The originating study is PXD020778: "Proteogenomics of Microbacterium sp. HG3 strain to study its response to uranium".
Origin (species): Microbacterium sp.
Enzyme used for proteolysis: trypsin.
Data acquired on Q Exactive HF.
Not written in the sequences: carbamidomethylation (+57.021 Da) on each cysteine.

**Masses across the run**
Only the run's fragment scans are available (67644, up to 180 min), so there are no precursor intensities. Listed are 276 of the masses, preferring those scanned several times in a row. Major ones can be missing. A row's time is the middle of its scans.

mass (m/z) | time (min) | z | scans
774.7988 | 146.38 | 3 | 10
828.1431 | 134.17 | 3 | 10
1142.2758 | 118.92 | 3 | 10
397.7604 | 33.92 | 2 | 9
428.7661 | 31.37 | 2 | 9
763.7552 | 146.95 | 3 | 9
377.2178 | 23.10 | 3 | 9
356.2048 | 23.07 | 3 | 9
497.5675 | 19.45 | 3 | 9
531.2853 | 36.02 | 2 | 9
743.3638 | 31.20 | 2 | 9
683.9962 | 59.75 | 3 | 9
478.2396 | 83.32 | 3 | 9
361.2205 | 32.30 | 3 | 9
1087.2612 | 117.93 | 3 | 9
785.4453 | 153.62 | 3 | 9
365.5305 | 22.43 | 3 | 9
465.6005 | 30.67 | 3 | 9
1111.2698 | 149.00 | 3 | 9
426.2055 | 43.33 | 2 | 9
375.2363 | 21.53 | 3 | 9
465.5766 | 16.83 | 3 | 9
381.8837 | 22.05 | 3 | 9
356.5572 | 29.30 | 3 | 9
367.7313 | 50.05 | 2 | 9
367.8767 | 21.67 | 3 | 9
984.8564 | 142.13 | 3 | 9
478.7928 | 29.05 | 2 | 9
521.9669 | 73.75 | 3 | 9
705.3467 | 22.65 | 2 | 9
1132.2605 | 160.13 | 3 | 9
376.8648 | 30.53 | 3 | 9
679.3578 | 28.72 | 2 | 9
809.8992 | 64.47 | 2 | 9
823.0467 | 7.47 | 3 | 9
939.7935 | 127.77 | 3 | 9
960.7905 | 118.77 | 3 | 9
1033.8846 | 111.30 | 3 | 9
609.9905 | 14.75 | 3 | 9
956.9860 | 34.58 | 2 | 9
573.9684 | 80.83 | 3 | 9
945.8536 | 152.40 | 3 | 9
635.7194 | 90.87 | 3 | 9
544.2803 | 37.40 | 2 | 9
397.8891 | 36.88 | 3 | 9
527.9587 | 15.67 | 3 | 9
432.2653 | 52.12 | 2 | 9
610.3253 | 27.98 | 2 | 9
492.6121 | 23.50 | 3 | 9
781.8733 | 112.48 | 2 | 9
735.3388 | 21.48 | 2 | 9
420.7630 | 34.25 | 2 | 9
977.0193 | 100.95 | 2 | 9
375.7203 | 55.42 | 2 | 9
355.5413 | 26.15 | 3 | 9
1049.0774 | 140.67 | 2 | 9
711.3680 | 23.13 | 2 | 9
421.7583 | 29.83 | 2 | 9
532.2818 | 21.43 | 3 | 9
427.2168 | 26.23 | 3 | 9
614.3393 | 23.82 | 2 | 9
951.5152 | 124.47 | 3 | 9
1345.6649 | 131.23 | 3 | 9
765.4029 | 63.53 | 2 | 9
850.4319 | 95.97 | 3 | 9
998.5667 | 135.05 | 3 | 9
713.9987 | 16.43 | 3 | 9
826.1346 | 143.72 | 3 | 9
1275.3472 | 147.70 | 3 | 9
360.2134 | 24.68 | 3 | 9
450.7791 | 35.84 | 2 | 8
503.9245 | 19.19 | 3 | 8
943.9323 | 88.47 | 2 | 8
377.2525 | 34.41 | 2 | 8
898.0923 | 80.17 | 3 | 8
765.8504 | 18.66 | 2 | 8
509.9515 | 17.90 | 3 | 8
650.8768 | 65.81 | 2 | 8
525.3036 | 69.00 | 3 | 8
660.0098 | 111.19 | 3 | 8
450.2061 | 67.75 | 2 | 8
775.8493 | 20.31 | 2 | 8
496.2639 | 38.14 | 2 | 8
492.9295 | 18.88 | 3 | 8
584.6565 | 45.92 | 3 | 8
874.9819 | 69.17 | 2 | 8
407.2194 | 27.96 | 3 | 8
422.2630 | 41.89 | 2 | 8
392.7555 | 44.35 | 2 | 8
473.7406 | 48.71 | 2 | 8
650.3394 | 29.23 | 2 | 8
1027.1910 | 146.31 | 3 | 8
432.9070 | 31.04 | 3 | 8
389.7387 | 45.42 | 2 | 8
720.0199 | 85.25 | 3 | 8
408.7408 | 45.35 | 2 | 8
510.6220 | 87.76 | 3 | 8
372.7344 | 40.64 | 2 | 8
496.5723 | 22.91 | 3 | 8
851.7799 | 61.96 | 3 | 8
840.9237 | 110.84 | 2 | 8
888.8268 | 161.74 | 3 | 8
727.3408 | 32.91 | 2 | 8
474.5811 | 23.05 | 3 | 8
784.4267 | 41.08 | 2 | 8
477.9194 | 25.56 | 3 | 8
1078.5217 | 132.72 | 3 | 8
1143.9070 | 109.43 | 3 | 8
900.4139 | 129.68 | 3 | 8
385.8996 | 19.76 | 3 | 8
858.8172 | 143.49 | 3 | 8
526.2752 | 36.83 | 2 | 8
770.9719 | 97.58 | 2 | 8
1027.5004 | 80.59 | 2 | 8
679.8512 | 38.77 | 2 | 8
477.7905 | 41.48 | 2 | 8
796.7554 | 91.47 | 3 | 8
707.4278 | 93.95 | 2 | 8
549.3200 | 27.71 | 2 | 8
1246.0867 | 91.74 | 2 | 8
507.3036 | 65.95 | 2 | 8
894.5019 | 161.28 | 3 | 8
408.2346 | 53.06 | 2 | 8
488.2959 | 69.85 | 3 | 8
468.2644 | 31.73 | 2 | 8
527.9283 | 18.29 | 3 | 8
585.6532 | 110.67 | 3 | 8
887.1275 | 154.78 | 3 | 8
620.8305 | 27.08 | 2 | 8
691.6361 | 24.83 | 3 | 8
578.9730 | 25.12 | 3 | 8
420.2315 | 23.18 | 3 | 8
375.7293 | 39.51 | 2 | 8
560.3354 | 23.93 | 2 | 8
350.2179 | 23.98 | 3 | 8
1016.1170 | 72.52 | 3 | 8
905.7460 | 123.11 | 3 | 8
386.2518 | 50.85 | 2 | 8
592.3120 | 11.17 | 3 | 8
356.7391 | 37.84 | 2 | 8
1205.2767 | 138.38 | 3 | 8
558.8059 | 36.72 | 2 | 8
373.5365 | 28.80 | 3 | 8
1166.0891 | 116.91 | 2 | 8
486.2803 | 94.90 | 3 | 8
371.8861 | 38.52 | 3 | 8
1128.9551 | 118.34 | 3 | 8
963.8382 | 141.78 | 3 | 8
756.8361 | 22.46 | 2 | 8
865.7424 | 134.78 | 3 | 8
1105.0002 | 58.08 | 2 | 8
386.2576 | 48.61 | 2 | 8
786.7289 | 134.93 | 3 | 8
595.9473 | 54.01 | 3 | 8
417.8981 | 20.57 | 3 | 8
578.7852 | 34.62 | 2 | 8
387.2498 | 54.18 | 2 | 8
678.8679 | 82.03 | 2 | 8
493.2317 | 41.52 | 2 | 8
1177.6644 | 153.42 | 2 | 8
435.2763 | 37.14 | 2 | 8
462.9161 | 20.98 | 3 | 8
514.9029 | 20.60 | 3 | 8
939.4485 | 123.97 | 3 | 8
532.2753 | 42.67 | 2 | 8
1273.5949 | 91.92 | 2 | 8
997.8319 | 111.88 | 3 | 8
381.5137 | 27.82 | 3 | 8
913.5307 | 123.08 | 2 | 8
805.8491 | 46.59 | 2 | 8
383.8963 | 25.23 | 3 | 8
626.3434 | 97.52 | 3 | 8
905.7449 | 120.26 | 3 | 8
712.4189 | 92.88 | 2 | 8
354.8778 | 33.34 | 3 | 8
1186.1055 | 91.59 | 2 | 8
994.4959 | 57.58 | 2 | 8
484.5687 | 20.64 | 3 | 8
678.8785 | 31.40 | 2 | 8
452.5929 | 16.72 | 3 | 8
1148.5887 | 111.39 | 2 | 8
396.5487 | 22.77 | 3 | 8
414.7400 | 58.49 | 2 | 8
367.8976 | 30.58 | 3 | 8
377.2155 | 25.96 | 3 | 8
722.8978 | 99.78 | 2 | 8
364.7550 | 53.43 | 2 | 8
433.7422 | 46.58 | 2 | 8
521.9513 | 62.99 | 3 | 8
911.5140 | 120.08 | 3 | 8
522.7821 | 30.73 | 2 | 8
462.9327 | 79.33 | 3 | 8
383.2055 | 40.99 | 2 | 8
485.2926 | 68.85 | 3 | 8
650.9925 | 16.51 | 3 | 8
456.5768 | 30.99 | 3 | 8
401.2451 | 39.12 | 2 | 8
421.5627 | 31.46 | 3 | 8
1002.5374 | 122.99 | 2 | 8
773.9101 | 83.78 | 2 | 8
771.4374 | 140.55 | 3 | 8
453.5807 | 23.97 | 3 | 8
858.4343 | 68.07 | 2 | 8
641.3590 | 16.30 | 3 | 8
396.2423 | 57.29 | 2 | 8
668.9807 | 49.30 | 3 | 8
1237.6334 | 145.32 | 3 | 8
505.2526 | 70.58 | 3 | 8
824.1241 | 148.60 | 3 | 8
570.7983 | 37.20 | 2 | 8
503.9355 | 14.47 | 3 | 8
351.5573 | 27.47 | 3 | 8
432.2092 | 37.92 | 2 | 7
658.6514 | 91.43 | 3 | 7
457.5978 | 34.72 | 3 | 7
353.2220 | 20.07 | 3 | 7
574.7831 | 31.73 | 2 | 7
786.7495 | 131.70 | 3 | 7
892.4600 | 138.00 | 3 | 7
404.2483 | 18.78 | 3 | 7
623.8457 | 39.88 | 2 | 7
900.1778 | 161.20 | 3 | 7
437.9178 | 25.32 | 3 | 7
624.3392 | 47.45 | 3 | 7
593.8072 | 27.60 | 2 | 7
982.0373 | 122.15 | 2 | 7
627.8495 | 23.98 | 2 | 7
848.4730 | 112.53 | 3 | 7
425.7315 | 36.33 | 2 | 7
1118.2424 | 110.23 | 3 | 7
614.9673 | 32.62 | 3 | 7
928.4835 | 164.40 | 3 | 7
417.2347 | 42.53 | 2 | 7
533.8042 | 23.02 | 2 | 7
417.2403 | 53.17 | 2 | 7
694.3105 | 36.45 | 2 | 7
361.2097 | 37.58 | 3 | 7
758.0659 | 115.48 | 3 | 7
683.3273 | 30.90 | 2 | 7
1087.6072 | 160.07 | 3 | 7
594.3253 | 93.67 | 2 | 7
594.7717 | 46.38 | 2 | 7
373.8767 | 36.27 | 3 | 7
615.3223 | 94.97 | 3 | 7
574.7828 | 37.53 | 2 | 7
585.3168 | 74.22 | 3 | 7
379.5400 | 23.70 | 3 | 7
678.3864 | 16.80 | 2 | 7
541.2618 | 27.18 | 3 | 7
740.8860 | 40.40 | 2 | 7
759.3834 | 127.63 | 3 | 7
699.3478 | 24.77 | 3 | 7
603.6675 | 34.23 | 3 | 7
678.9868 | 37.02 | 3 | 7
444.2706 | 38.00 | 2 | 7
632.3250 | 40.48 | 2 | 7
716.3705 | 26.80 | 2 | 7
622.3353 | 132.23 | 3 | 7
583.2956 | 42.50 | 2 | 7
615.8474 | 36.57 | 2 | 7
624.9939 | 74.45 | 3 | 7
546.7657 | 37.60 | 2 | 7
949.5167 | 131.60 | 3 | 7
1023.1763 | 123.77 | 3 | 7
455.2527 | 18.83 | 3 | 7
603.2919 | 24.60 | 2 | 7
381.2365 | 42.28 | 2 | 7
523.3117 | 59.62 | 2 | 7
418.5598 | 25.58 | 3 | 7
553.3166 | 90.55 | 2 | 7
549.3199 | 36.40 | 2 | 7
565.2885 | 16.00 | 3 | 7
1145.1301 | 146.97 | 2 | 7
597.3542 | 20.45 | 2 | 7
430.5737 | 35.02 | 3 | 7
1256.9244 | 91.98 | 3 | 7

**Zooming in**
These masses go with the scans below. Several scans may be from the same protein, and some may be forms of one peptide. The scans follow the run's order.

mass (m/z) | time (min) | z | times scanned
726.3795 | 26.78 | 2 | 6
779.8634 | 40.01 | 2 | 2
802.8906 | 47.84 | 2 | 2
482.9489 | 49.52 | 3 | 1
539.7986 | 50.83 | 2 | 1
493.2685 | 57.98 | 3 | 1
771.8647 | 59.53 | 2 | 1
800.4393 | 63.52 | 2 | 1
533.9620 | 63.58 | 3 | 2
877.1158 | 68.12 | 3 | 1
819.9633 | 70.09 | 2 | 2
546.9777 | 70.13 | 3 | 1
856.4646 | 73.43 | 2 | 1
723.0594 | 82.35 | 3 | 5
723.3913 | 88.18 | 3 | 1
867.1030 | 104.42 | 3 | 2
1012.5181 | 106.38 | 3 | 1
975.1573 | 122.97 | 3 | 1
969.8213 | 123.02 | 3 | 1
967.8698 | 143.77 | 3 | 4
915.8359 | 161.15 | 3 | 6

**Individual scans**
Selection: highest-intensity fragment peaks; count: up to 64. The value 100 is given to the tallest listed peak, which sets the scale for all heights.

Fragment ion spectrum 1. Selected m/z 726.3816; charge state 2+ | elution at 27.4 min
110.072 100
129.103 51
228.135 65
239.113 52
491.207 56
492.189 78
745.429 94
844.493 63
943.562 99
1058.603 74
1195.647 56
Fragment assignments:
745.429 y7
844.493 y8
943.562 y9
1058.603 y10
1195.647 y11
239.113 b2-H2O
491.207 b4-H2O
492.189 b4-NH3
110.072 Imm-H
First choice: QQHDVVIIDTAGR (prob. 90%)
Protein: Signal recognition particle protein (ffh, A0AAD3ZZP9, Microbacterium maritypicum)

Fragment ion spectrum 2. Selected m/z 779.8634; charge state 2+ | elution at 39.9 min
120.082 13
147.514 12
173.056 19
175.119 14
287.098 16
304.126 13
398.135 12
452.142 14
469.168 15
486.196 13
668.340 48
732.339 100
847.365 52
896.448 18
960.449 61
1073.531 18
Fragment assignments:
175.119 y1
732.339 y6
847.365 y7
960.449 y8
1073.531 y9
173.056 b2
287.098 b3
486.196 b5
668.340 y6-CH4SO
896.448 y8-CH4SO
398.135 b4-NH3
469.168 b5-NH3
First choice: DGNQALIDPM[+15.9949]SPER (prob. 99%)
Protein: 2-isopropylmalate synthase (leuA, A0AAJ5VDW3, Microbacterium maritypicum)

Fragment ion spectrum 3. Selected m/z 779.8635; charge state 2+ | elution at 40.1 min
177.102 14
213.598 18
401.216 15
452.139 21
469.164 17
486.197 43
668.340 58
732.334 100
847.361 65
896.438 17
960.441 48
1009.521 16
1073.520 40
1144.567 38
Same precursor as scan 2 and at about the same time. Shared peaks include that scan's b5, y6, y7, y8 and y9.
Fragment assignments:
401.216 y3
732.334 y6
847.361 y7
960.441 y8
1073.520 y9
1144.567 y10
486.197 b5
668.340 y6-CH4SO
469.164 b5-NH3
First choice: DGNQALIDPM[+15.9949]SPER (prob. 90%)
Protein: 2-isopropylmalate synthase (leuA, A0AAJ5VDW3, Microbacterium maritypicum)

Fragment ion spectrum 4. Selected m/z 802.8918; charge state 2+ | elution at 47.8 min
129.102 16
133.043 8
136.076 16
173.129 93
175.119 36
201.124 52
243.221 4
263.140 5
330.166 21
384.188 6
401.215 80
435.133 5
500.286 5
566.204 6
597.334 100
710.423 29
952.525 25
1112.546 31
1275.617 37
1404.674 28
Fragment assignments:
175.119 y1
401.215 y3
500.286 y4
597.334 y5
710.423 y6
952.525 y8
1112.546 y9
1275.617 y10
1404.674 y11
201.124 b2
330.166 b3
384.188 y3-NH3
173.129 a2
566.204 internal YCNQ
133.043 Imm-C(cam)
136.076 Imm-Y
First choice: TVEYCNQLPVPER (prob. 99%)
Protein: 2-isopropylmalate synthase (leuA, A0AAJ5VDW3, Microbacterium maritypicum)

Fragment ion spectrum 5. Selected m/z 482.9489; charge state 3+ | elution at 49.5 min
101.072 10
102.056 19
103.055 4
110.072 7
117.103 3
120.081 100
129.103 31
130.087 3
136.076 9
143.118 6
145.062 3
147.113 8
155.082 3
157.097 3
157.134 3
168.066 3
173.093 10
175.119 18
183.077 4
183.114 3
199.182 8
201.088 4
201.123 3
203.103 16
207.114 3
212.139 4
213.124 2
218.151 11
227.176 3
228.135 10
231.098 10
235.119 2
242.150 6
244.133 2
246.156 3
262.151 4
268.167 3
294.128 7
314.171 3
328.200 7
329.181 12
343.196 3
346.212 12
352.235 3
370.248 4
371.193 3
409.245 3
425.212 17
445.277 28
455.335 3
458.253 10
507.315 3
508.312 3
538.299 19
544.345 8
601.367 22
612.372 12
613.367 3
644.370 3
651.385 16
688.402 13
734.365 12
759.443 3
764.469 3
Fragment assignments:
147.113 y1
218.151 y2
346.212 y3
445.277 y4
544.345 y5
601.367 y6
688.402 y7
370.248 b3
612.372 b5
759.443 b6
129.103 y1-H2O
130.087 y1-NH3
201.123 y2-NH3
328.200 y3-H2O
329.181 y3-NH3
352.235 b3-H2O
145.062 internal SG
157.097 internal GV
228.135 internal VQ
242.150 internal LQ
343.196 internal SGVV
371.193 internal QIE
101.072 Imm-Q
102.056 Imm-E
120.081 Imm-F
First choice: KLQIEFSGVVQAK (prob. 99%)
Protein: 2-isopropylmalate synthase (leuA, A0AAJ5VDW3, Microbacterium maritypicum)
Likely interfering peptide: EAILLYSR (2+), giving y1 175.119, b2 201.088, y2 262.151, b3 314.171, y4 538.299, y5 651.385, y6 764.469

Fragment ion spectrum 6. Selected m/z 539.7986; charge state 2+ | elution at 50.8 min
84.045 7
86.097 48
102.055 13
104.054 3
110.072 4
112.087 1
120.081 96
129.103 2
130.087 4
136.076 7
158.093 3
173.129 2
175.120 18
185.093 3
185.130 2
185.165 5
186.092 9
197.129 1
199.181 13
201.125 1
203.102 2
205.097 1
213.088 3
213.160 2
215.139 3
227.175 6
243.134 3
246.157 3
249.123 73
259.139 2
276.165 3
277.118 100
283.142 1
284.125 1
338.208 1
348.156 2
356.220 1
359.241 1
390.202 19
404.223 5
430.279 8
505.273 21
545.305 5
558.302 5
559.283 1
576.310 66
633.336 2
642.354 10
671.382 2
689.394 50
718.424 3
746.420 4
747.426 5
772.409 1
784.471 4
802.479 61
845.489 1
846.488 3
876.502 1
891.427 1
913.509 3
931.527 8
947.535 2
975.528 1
Fragment assignments:
175.120 y1
276.165 y2
404.223 y3
505.273 y4
576.310 y5
689.394 y6
802.479 y7
931.527 y8
277.118 b2
390.202 b3
158.093 y1-NH3
259.139 y2-NH3
558.302 y5-H2O
559.283 y5-NH3
671.382 y6-H2O
784.471 y7-H2O
913.509 y8-H2O
249.123 a2
185.130 internal LA
199.181 internal LL-CO
215.139 internal EL-CO
227.175 internal LL
243.134 internal EL
338.208 internal ELL-H2O
356.220 internal ELL
84.045 Imm-E-H2O
86.097 Imm-L/I
102.055 Imm-E
112.087 Imm-R-NH3
120.081 Imm-F
First choice: FELLATQTR (prob. 99%)
Protein: 2-isopropylmalate synthase (leuA, A0AAJ5VDW3, Microbacterium maritypicum)

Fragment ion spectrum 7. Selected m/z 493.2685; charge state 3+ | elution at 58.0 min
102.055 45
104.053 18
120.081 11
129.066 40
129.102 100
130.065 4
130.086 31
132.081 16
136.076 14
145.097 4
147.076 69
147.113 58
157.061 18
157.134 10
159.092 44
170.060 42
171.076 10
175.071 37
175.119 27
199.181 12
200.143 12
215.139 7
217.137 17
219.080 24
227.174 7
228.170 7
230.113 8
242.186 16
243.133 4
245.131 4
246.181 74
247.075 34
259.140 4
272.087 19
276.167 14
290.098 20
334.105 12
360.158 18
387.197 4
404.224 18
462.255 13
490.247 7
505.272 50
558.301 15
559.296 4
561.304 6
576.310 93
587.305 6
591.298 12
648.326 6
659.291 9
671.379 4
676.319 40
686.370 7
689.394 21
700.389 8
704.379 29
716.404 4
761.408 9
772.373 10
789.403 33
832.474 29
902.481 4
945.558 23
Relative to scan 6, the neutral mass is about 399.20 Da heavier. The peaks in common include that scan's y1, y2, y3, y4, y5 and y6. Shifted by that mass: scan 6's b2 to 676.319 (b5 here), b3 to 789.403 (b6 here).
Fragment assignments:
175.119 y1
276.167 y2
404.224 y3
505.272 y4
576.310 y5
689.394 y6
676.319 b5
789.403 b6
902.481 b7
259.140 y2-NH3
387.197 y3-NH3
558.301 y5-H2O
671.379 y6-H2O
659.291 b5-NH3
772.373 b6-NH3
648.326 a5
761.408 a6
102.055 Imm-E
120.081 Imm-F
159.092 Imm-W
First choice: WGRFELLATQTR (prob. 99%)
Protein: 2-isopropylmalate synthase (leuA, A0AAJ5VDW3, Microbacterium maritypicum)
Likely interfering peptide: SSDMILKLETDVK (3+), giving y1 147.113, b2 175.071, y2 246.181, b3 290.098, y4 462.255, y5 591.298, y6 704.379, y7 832.474, y8 945.558

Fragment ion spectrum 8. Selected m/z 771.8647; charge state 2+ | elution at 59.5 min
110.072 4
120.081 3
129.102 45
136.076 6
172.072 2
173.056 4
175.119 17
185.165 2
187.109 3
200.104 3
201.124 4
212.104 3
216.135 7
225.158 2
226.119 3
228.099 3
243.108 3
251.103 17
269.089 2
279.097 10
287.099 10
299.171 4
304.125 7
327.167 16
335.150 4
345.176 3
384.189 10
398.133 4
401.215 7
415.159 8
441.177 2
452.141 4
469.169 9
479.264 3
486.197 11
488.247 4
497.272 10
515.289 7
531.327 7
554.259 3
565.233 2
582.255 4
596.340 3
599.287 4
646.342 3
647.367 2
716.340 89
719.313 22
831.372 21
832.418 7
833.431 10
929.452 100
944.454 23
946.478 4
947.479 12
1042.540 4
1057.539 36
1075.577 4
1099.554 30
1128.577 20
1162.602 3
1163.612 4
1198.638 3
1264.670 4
Relative to scan 2, the neutral mass is about 16.00 Da lighter. Recurring here: that scan's b2, b3, b5 and y1. Shifted by that mass: scan 2's y6 to 716.340, y7 to 831.372, y8 to 944.454, y9 to 1057.539.
Fragment assignments:
175.119 y1
401.215 y3
488.247 y4
716.340 y6
831.372 y7
944.454 y8
1057.539 y9
1128.577 y10
173.056 b2
287.099 b3
415.159 b4
486.197 b5
599.287 b6
384.189 y3-NH3
269.089 b3-H2O
398.133 b4-NH3
469.169 b5-NH3
582.255 b6-NH3
172.072 internal GN
200.104 internal QA
243.108 internal NQ
First choice: DGNQALIDPMSPER (prob. 99%)
Protein: 2-isopropylmalate synthase (leuA, A0AAJ5VDW3, Microbacterium maritypicum)
Likely interfering peptide: VSGTVGLPLPGTECR (2+), giving b2 187.109, y2 335.150, b4 345.176, y6 719.313, y8 929.452, y9 1042.540, y10 1099.554

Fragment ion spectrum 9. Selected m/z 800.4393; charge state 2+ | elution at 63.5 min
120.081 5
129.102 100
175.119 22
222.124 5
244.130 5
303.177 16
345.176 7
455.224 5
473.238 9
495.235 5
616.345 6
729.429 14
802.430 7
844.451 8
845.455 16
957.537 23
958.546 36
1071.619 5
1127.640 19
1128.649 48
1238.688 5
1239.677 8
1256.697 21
Fragment assignments:
175.119 y1
303.177 y3
616.345 y6
729.429 y7
844.451 y8
957.537 y9
1127.640 y11
345.176 b3
473.238 b4
1238.688 y12-NH3
455.224 b4-H2O
First choice: TDKQGIIDIALEGAR (prob. 99%)
Protein: 2-isopropylmalate synthase (leuA, A0AAJ5VDW3, Microbacterium maritypicum)

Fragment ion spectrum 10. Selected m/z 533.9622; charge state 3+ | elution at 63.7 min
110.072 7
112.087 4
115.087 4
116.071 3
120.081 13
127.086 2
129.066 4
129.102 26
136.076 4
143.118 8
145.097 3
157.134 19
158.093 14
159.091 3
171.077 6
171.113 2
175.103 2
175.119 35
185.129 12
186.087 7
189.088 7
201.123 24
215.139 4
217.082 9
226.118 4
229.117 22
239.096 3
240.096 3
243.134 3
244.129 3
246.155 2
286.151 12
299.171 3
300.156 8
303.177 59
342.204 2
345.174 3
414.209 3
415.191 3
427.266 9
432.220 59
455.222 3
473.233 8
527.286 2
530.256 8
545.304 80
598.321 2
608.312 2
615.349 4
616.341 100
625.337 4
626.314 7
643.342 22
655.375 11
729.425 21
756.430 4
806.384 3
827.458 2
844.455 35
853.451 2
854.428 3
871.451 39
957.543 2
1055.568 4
The same neutral mass as scan 9, in a different charge state and at about the same time. Recurring here: scan 9's b3, b4, y1, y3, y6, y7, y8 and y9.
Fragment assignments:
175.119 y1
246.155 y2
303.177 y3
432.220 y4
545.304 y5
616.341 y6
729.425 y7
844.455 y8
957.543 y9
217.082 b2
345.174 b3
473.233 b4
530.256 b5
643.342 b6
756.430 b7
871.451 b8
1055.568 b10
158.093 y1-NH3
286.151 y3-NH3
414.209 y4-H2O
415.191 y4-NH3
455.222 b4-H2O
626.314 b6-NH3
854.428 b8-NH3
189.088 a2
615.349 a6
129.066 internal GA
143.118 internal GI-CO
157.134 internal IA-CO
171.113 internal GI
185.129 internal IA
186.087 internal QG
201.123 internal ID-CO
215.139 internal LE-CO
229.117 internal ID
243.134 internal LE
244.129 internal DK
299.171 internal QGI
300.156 internal DIA
342.204 internal IID
427.266 internal KQGI
112.087 Imm-R-NH3
First choice: TDKQGIIDIALEGAR (prob. 99%)
Protein: 2-isopropylmalate synthase (leuA, A0AAJ5VDW3, Microbacterium maritypicum)

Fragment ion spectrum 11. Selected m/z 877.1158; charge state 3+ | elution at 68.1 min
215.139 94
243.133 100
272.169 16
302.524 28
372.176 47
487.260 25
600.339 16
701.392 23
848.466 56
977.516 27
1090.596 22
Fragment assignments:
272.169 y2
487.260 y5
600.339 y6
701.392 y7
848.466 y8
977.516 y9
1090.596 y10
243.133 b2
372.176 b3
215.139 a2
First choice: LEEVDEPRKEWQLEFTIGSAPR (prob. 90%)

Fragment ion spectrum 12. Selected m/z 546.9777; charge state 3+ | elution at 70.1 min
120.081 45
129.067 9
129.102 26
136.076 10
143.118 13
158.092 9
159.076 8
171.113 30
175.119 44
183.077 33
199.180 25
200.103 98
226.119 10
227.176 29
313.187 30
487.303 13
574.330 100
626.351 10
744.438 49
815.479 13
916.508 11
Fragment assignments:
175.119 y1
487.303 y4
574.330 y5
744.438 y7
815.479 y8
200.103 b2
313.187 b3
626.351 b6
158.092 y1-NH3
183.077 b2-NH3
129.067 internal AG
143.118 internal GL-CO
159.076 internal SA
171.113 internal GL
199.180 internal LL-CO
227.176 internal LL
First choice: AQLLEAPTAGLSAQLR (prob. 99%)

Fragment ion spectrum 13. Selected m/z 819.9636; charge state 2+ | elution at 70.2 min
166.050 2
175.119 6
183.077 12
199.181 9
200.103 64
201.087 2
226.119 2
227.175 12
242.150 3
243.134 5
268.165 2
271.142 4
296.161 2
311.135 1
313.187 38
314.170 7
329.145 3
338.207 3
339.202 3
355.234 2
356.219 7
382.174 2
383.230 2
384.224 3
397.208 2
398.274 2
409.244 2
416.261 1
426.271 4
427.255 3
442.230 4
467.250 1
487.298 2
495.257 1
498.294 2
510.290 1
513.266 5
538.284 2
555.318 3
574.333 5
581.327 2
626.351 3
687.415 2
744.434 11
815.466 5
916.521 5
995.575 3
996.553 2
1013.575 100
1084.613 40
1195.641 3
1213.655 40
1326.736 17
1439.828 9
Same neutral mass as scan 12, at another charge and at about the same time. Recurring here: scan 12's b2, b3, b6, y1, y4, y5, y7 and y8.
Fragment assignments:
175.119 y1
416.261 y3
487.298 y4
574.333 y5
687.415 y6
744.434 y7
815.466 y8
916.521 y9
1013.575 y10
1084.613 y11
1213.655 y12
1326.736 y13
1439.828 y14
200.103 b2
313.187 b3
426.271 b4
555.318 b5
626.351 b6
996.553 y10-NH3
1195.641 y12-H2O
183.077 b2-NH3
296.161 b3-NH3
409.244 b4-NH3
538.284 b5-NH3
398.274 a4
199.181 internal LL-CO
201.087 internal EA
227.175 internal LL
242.150 internal QL
243.134 internal LE
314.170 internal LEA
338.207 internal LLE-H2O
355.234 internal QLL
356.219 internal LLE
427.255 internal LLEA
First choice: AQLLEAPTAGLSAQLR (prob. 99%)

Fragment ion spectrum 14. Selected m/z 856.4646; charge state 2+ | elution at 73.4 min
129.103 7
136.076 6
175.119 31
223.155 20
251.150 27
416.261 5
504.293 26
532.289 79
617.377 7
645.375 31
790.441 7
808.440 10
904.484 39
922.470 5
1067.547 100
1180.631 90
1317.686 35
Fragment assignments:
175.119 y1
416.261 y3
790.441 y7
904.484 y8
1067.547 y9
1180.631 y10
1317.686 y11
532.289 b5
645.375 b6
808.440 b7
922.470 b8
504.293 a5
617.377 a6
223.155 internal HL-CO
251.150 internal HL
136.076 Imm-Y
First choice: [-17.0265]-QAIVHLYNSTSVLQR (prob. 99%)
Protein: 2-isopropylmalate synthase (leuA, A0AAJ5VDW3, Microbacterium maritypicum)

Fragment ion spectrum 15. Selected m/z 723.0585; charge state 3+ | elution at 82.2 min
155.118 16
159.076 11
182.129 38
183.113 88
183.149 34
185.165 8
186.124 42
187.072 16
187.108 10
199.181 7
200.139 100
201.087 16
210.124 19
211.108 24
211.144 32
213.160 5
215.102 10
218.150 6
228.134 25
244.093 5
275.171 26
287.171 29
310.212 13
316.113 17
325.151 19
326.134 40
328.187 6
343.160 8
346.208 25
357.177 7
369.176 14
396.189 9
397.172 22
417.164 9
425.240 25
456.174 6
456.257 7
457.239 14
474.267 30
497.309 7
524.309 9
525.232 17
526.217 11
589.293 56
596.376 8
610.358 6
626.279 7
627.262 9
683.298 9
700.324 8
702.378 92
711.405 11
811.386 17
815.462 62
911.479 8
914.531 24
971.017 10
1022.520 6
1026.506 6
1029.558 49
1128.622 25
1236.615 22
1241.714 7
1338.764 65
Fragment assignments:
218.150 y2
275.171 y3
346.208 y4
474.267 y5
589.293 y6
702.378 y7
815.462 y8
914.531 y9
1029.558 y10
1128.622 y11
1241.714 y12
1338.764 y13
228.134 b2
343.160 b3
911.479 b17^2
457.239 y5-NH3
210.124 b2-H2O
211.108 b2-NH3
325.151 b3-H2O
326.134 b3-NH3
396.189 b4-H2O
397.172 b4-NH3
525.232 b5-H2O
526.217 b5-NH3
626.279 b6-H2O
627.262 b6-NH3
683.298 b7-H2O
811.386 b8-H2O
1022.520 b10-NH3
1236.615 b12-NH3
200.139 a2
159.076 internal TG
183.149 internal PL-CO
185.165 internal LV-CO
186.124 internal GK
187.072 internal DA
187.108 internal VD-CO
201.087 internal AE
211.144 internal PL
213.160 internal LV
215.102 internal VD
244.093 internal DQ
287.171 internal TGK
310.212 internal PLV
316.113 internal DAE
328.187 internal LVD
357.177 internal LDQ
417.164 internal DAET
425.240 internal PLVD
524.309 internal PLVDV
First choice: QVDAETGKPLVDVILDQAGAK (prob. 99%)

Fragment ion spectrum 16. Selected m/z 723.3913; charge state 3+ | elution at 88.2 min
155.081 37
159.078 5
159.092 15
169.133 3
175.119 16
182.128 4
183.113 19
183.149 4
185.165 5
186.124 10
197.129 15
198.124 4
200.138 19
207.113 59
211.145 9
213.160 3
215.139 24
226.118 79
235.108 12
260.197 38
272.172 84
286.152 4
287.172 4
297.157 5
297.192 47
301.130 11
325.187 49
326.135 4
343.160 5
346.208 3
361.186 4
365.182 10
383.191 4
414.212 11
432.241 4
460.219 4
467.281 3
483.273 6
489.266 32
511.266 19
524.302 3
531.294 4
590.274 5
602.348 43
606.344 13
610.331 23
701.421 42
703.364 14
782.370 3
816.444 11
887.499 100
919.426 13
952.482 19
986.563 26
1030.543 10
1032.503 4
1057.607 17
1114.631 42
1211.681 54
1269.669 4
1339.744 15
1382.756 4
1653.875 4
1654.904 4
Fragment assignments:
346.208 y4
590.274 y6
703.364 y7
816.444 y8
1030.543 y10
1339.744 y13
343.160 b3
326.135 b3-NH3
511.266 b10-H2O^2
200.138 a2
First choice: QVDAETGKPLVDVILDQ[+0.9840]AGAK (prob. 25%)

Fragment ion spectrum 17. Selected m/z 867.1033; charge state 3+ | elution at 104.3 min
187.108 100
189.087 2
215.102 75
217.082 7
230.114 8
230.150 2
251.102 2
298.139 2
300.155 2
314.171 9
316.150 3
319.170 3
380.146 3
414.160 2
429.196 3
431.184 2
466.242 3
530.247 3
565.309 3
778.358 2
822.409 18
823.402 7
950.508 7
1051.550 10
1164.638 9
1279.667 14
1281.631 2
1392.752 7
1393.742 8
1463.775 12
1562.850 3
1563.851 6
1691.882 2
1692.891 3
Fragment assignments:
319.170 y3
466.242 y4
565.309 y5
822.409 y8
950.508 y9
1051.550 y10
1164.638 y11
1279.667 y12
1392.752 y13
1463.775 y14
1562.850 y15
1691.882 y16
215.102 b2
314.171 b3
429.196 b4
530.247 b5
187.108 a2
189.087 internal DT-CO
217.082 internal DT
230.114 internal TQ
230.150 internal TK
251.102 internal SY
298.139 internal VDT-H2O
300.155 internal EVA
316.150 internal VDT
380.146 internal SYE
1692.891 y16 iso1
First choice: DVVDTQSYEVALDLTKGAEVFGSR (prob. 99%)

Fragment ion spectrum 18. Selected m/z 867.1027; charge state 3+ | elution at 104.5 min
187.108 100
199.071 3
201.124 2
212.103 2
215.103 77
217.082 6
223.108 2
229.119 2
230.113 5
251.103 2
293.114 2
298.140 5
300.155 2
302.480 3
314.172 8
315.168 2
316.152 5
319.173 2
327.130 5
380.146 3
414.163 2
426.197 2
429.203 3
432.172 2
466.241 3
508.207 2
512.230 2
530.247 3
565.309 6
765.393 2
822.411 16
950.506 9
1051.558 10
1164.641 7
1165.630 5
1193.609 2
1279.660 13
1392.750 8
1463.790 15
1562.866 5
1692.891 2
Same precursor as scan 17 and at about the same time. The peaks in common include scan 17's y8, y9, y10, y11, y12, y13, y14 and y15.
Fragment assignments:
319.173 y3
466.241 y4
565.309 y5
765.393 y7
822.411 y8
950.506 y9
1051.558 y10
1164.641 y11
1279.660 y12
1392.750 y13
1463.790 y14
1562.866 y15
215.103 b2
314.172 b3
429.203 b4
530.247 b5
187.108 a2
199.071 internal DT-H2O
201.124 internal EV-CO
212.103 internal TQ-H2O
217.082 internal DT
223.108 internal SY-CO
229.119 internal EV
230.113 internal TQ
251.103 internal SY
293.114 internal YE
298.140 internal VDT-H2O
300.155 internal EVA
316.152 internal VDT
380.146 internal SYE
432.172 internal DTQS
508.207 internal QSYE
First choice: DVVDTQSYEVALDLTKGAEVFGSR (prob. 99%)

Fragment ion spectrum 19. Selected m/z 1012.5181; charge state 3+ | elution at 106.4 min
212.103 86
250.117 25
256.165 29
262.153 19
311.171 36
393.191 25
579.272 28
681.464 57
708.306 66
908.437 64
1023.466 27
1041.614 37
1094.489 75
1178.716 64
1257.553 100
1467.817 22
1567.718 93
Fragment assignments:
262.153 y2
393.191 y3
579.272 y4
708.306 y5
908.437 y7
1023.466 y8
1094.489 y9
1257.553 y10
1567.718 y13
681.464 b6
1178.716 b11
1467.817 b14
212.103 internal PN
311.171 internal PNV
First choice: KVIINLPATVEMASPNVYADSIEWMSR isolated at M+1 (prob. 90%)
Protein: 2-isopropylmalate synthase (leuA, A0AAJ5VDW3, Microbacterium maritypicum)

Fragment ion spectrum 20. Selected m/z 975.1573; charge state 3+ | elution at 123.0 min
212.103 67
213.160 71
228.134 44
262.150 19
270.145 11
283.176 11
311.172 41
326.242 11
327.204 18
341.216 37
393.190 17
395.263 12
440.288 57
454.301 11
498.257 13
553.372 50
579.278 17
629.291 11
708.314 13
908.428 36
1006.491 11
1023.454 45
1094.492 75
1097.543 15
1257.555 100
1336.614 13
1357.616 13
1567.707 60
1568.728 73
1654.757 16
Fragment assignments:
262.150 y2
393.190 y3
579.278 y4
708.314 y5
908.428 y7
1023.454 y8
1094.492 y9
1257.555 y10
629.291 y10^2
1567.707 y13
1654.757 y14
213.160 b2
326.242 b3
440.288 b4
553.372 b5
212.103 internal PN
228.134 internal IN
270.145 internal PAT
311.172 internal PNV
341.216 internal IIN
454.301 internal IINL
498.257 internal PATVE
First choice: VIINLPATVEM[+15.9949]ASPNVYADSIEWMSR isolated at M+1 (prob. 98%)
Protein: 2-isopropylmalate synthase (leuA, A0AAJ5VDW3, Microbacterium maritypicum)

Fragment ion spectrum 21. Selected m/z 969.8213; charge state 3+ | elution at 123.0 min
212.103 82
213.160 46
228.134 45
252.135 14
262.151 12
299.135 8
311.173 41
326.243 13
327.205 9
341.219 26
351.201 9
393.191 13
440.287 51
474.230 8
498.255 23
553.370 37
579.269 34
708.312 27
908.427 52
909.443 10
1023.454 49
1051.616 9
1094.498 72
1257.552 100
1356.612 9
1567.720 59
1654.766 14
Fragment assignments:
262.151 y2
393.191 y3
579.269 y4
708.312 y5
908.427 y7
1023.454 y8
1094.498 y9
1257.552 y10
1356.612 y11
1567.720 y13
1654.766 y14
213.160 b2
326.243 b3
440.287 b4
553.370 b5
212.103 internal PN
228.134 internal IN
299.135 internal SPN
311.173 internal PNV
341.219 internal IIN
498.255 internal PATVE
First choice: VIINLPATVEMASPNVYADSIEWMSR isolated at M+1 (prob. 99%)
Protein: 2-isopropylmalate synthase (leuA, A0AAJ5VDW3, Microbacterium maritypicum)

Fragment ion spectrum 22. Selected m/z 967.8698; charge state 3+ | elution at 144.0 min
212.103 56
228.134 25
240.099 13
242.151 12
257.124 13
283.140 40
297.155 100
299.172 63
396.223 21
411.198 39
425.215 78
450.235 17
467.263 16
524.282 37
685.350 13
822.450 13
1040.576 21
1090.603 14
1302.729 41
Fragment assignments:
1040.576 y18^2
299.172 b3
396.223 b4
467.263 b5
822.450 b8
450.235 b5-NH3
228.134 internal LGG
283.140 internal NPA
297.155 internal PAQ
411.198 internal NPAQ
425.215 internal PAQQ
524.282 internal PAQQV
First choice: ALNPAQQVVQIVNEELVQILGGEQRR (prob. 60%)
Protein: Signal recognition particle protein (ffh, A0AAD3ZZP9, Microbacterium maritypicum), if the peptide is right

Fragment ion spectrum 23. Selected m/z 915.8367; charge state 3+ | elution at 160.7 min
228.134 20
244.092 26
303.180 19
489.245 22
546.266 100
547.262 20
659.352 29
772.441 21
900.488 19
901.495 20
Fragment assignments:
303.180 y2
489.245 y4
546.266 y5
659.352 y6
772.441 y7
900.488 y8
228.134 internal LN
901.495 y8 iso1
First choice: ALNPAQQVVQIVNEELVQILGGEQR (prob. 90%)
Protein: Signal recognition particle protein (ffh, A0AAD3ZZP9, Microbacterium maritypicum)

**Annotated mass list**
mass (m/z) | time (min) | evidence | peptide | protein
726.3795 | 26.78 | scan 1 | QQHDVVIIDTAGR | ffh
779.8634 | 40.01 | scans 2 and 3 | DGNQALIDPM[+15.9949]SPER | leuA
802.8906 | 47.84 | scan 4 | TVEYCNQLPVPER | leuA
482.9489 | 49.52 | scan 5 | KLQIEFSGVVQAK | leuA
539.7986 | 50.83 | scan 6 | FELLATQTR | leuA
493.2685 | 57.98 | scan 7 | WGRFELLATQTR | leuA
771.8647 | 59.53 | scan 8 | DGNQALIDPMSPER | leuA
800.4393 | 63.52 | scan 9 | TDKQGIIDIALEGAR | leuA
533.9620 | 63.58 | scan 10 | TDKQGIIDIALEGAR | leuA
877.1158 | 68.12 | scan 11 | LEEVDEPRKEWQLEFTIGSAPR | -
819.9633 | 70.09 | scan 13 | AQLLEAPTAGLSAQLR | -
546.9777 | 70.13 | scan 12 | AQLLEAPTAGLSAQLR | -
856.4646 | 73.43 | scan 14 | [-17.0265]-QAIVHLYNSTSVLQR | leuA
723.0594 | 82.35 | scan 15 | QVDAETGKPLVDVILDQAGAK | -
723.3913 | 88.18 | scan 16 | QVDAETGKPLVDVILDQ[+0.9840]AGAK (only a guess) | -
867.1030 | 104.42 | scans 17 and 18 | DVVDTQSYEVALDLTKGAEVFGSR | -
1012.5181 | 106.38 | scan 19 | KVIINLPATVEMASPNVYADSIEWMSR isolated at M+1 | leuA
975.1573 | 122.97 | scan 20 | VIINLPATVEM[+15.9949]ASPNVYADSIEWMSR isolated at M+1 | leuA
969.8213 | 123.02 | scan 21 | VIINLPATVEMASPNVYADSIEWMSR isolated at M+1 | leuA
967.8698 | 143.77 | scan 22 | ALNPAQQVVQIVNEELVQILGGEQRR (uncertain) | ffh, if the peptide is right
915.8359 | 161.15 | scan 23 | ALNPAQQVVQIVNEELVQILGGEQR | ffh

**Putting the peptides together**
- Scans 1 and 23: 2 peptides of Signal recognition particle protein (ffh, A0AAD3ZZP9, Microbacterium maritypicum). These scans cover residues 69-93 and 186-198 of its 521 residues. Scan 22 may belong here too.
- Scans 2, 3, 4, 5, 6, 7, 8, 9, 10, 14, 19, 20 and 21: 9 peptides of 2-isopropylmalate synthase (leuA, A0AAJ5VDW3, Microbacterium maritypicum). These scans cover residues 49-62, 131-145, 151-165, 214-240, 319-331, 420-432 and 463-474 of its 584 residues.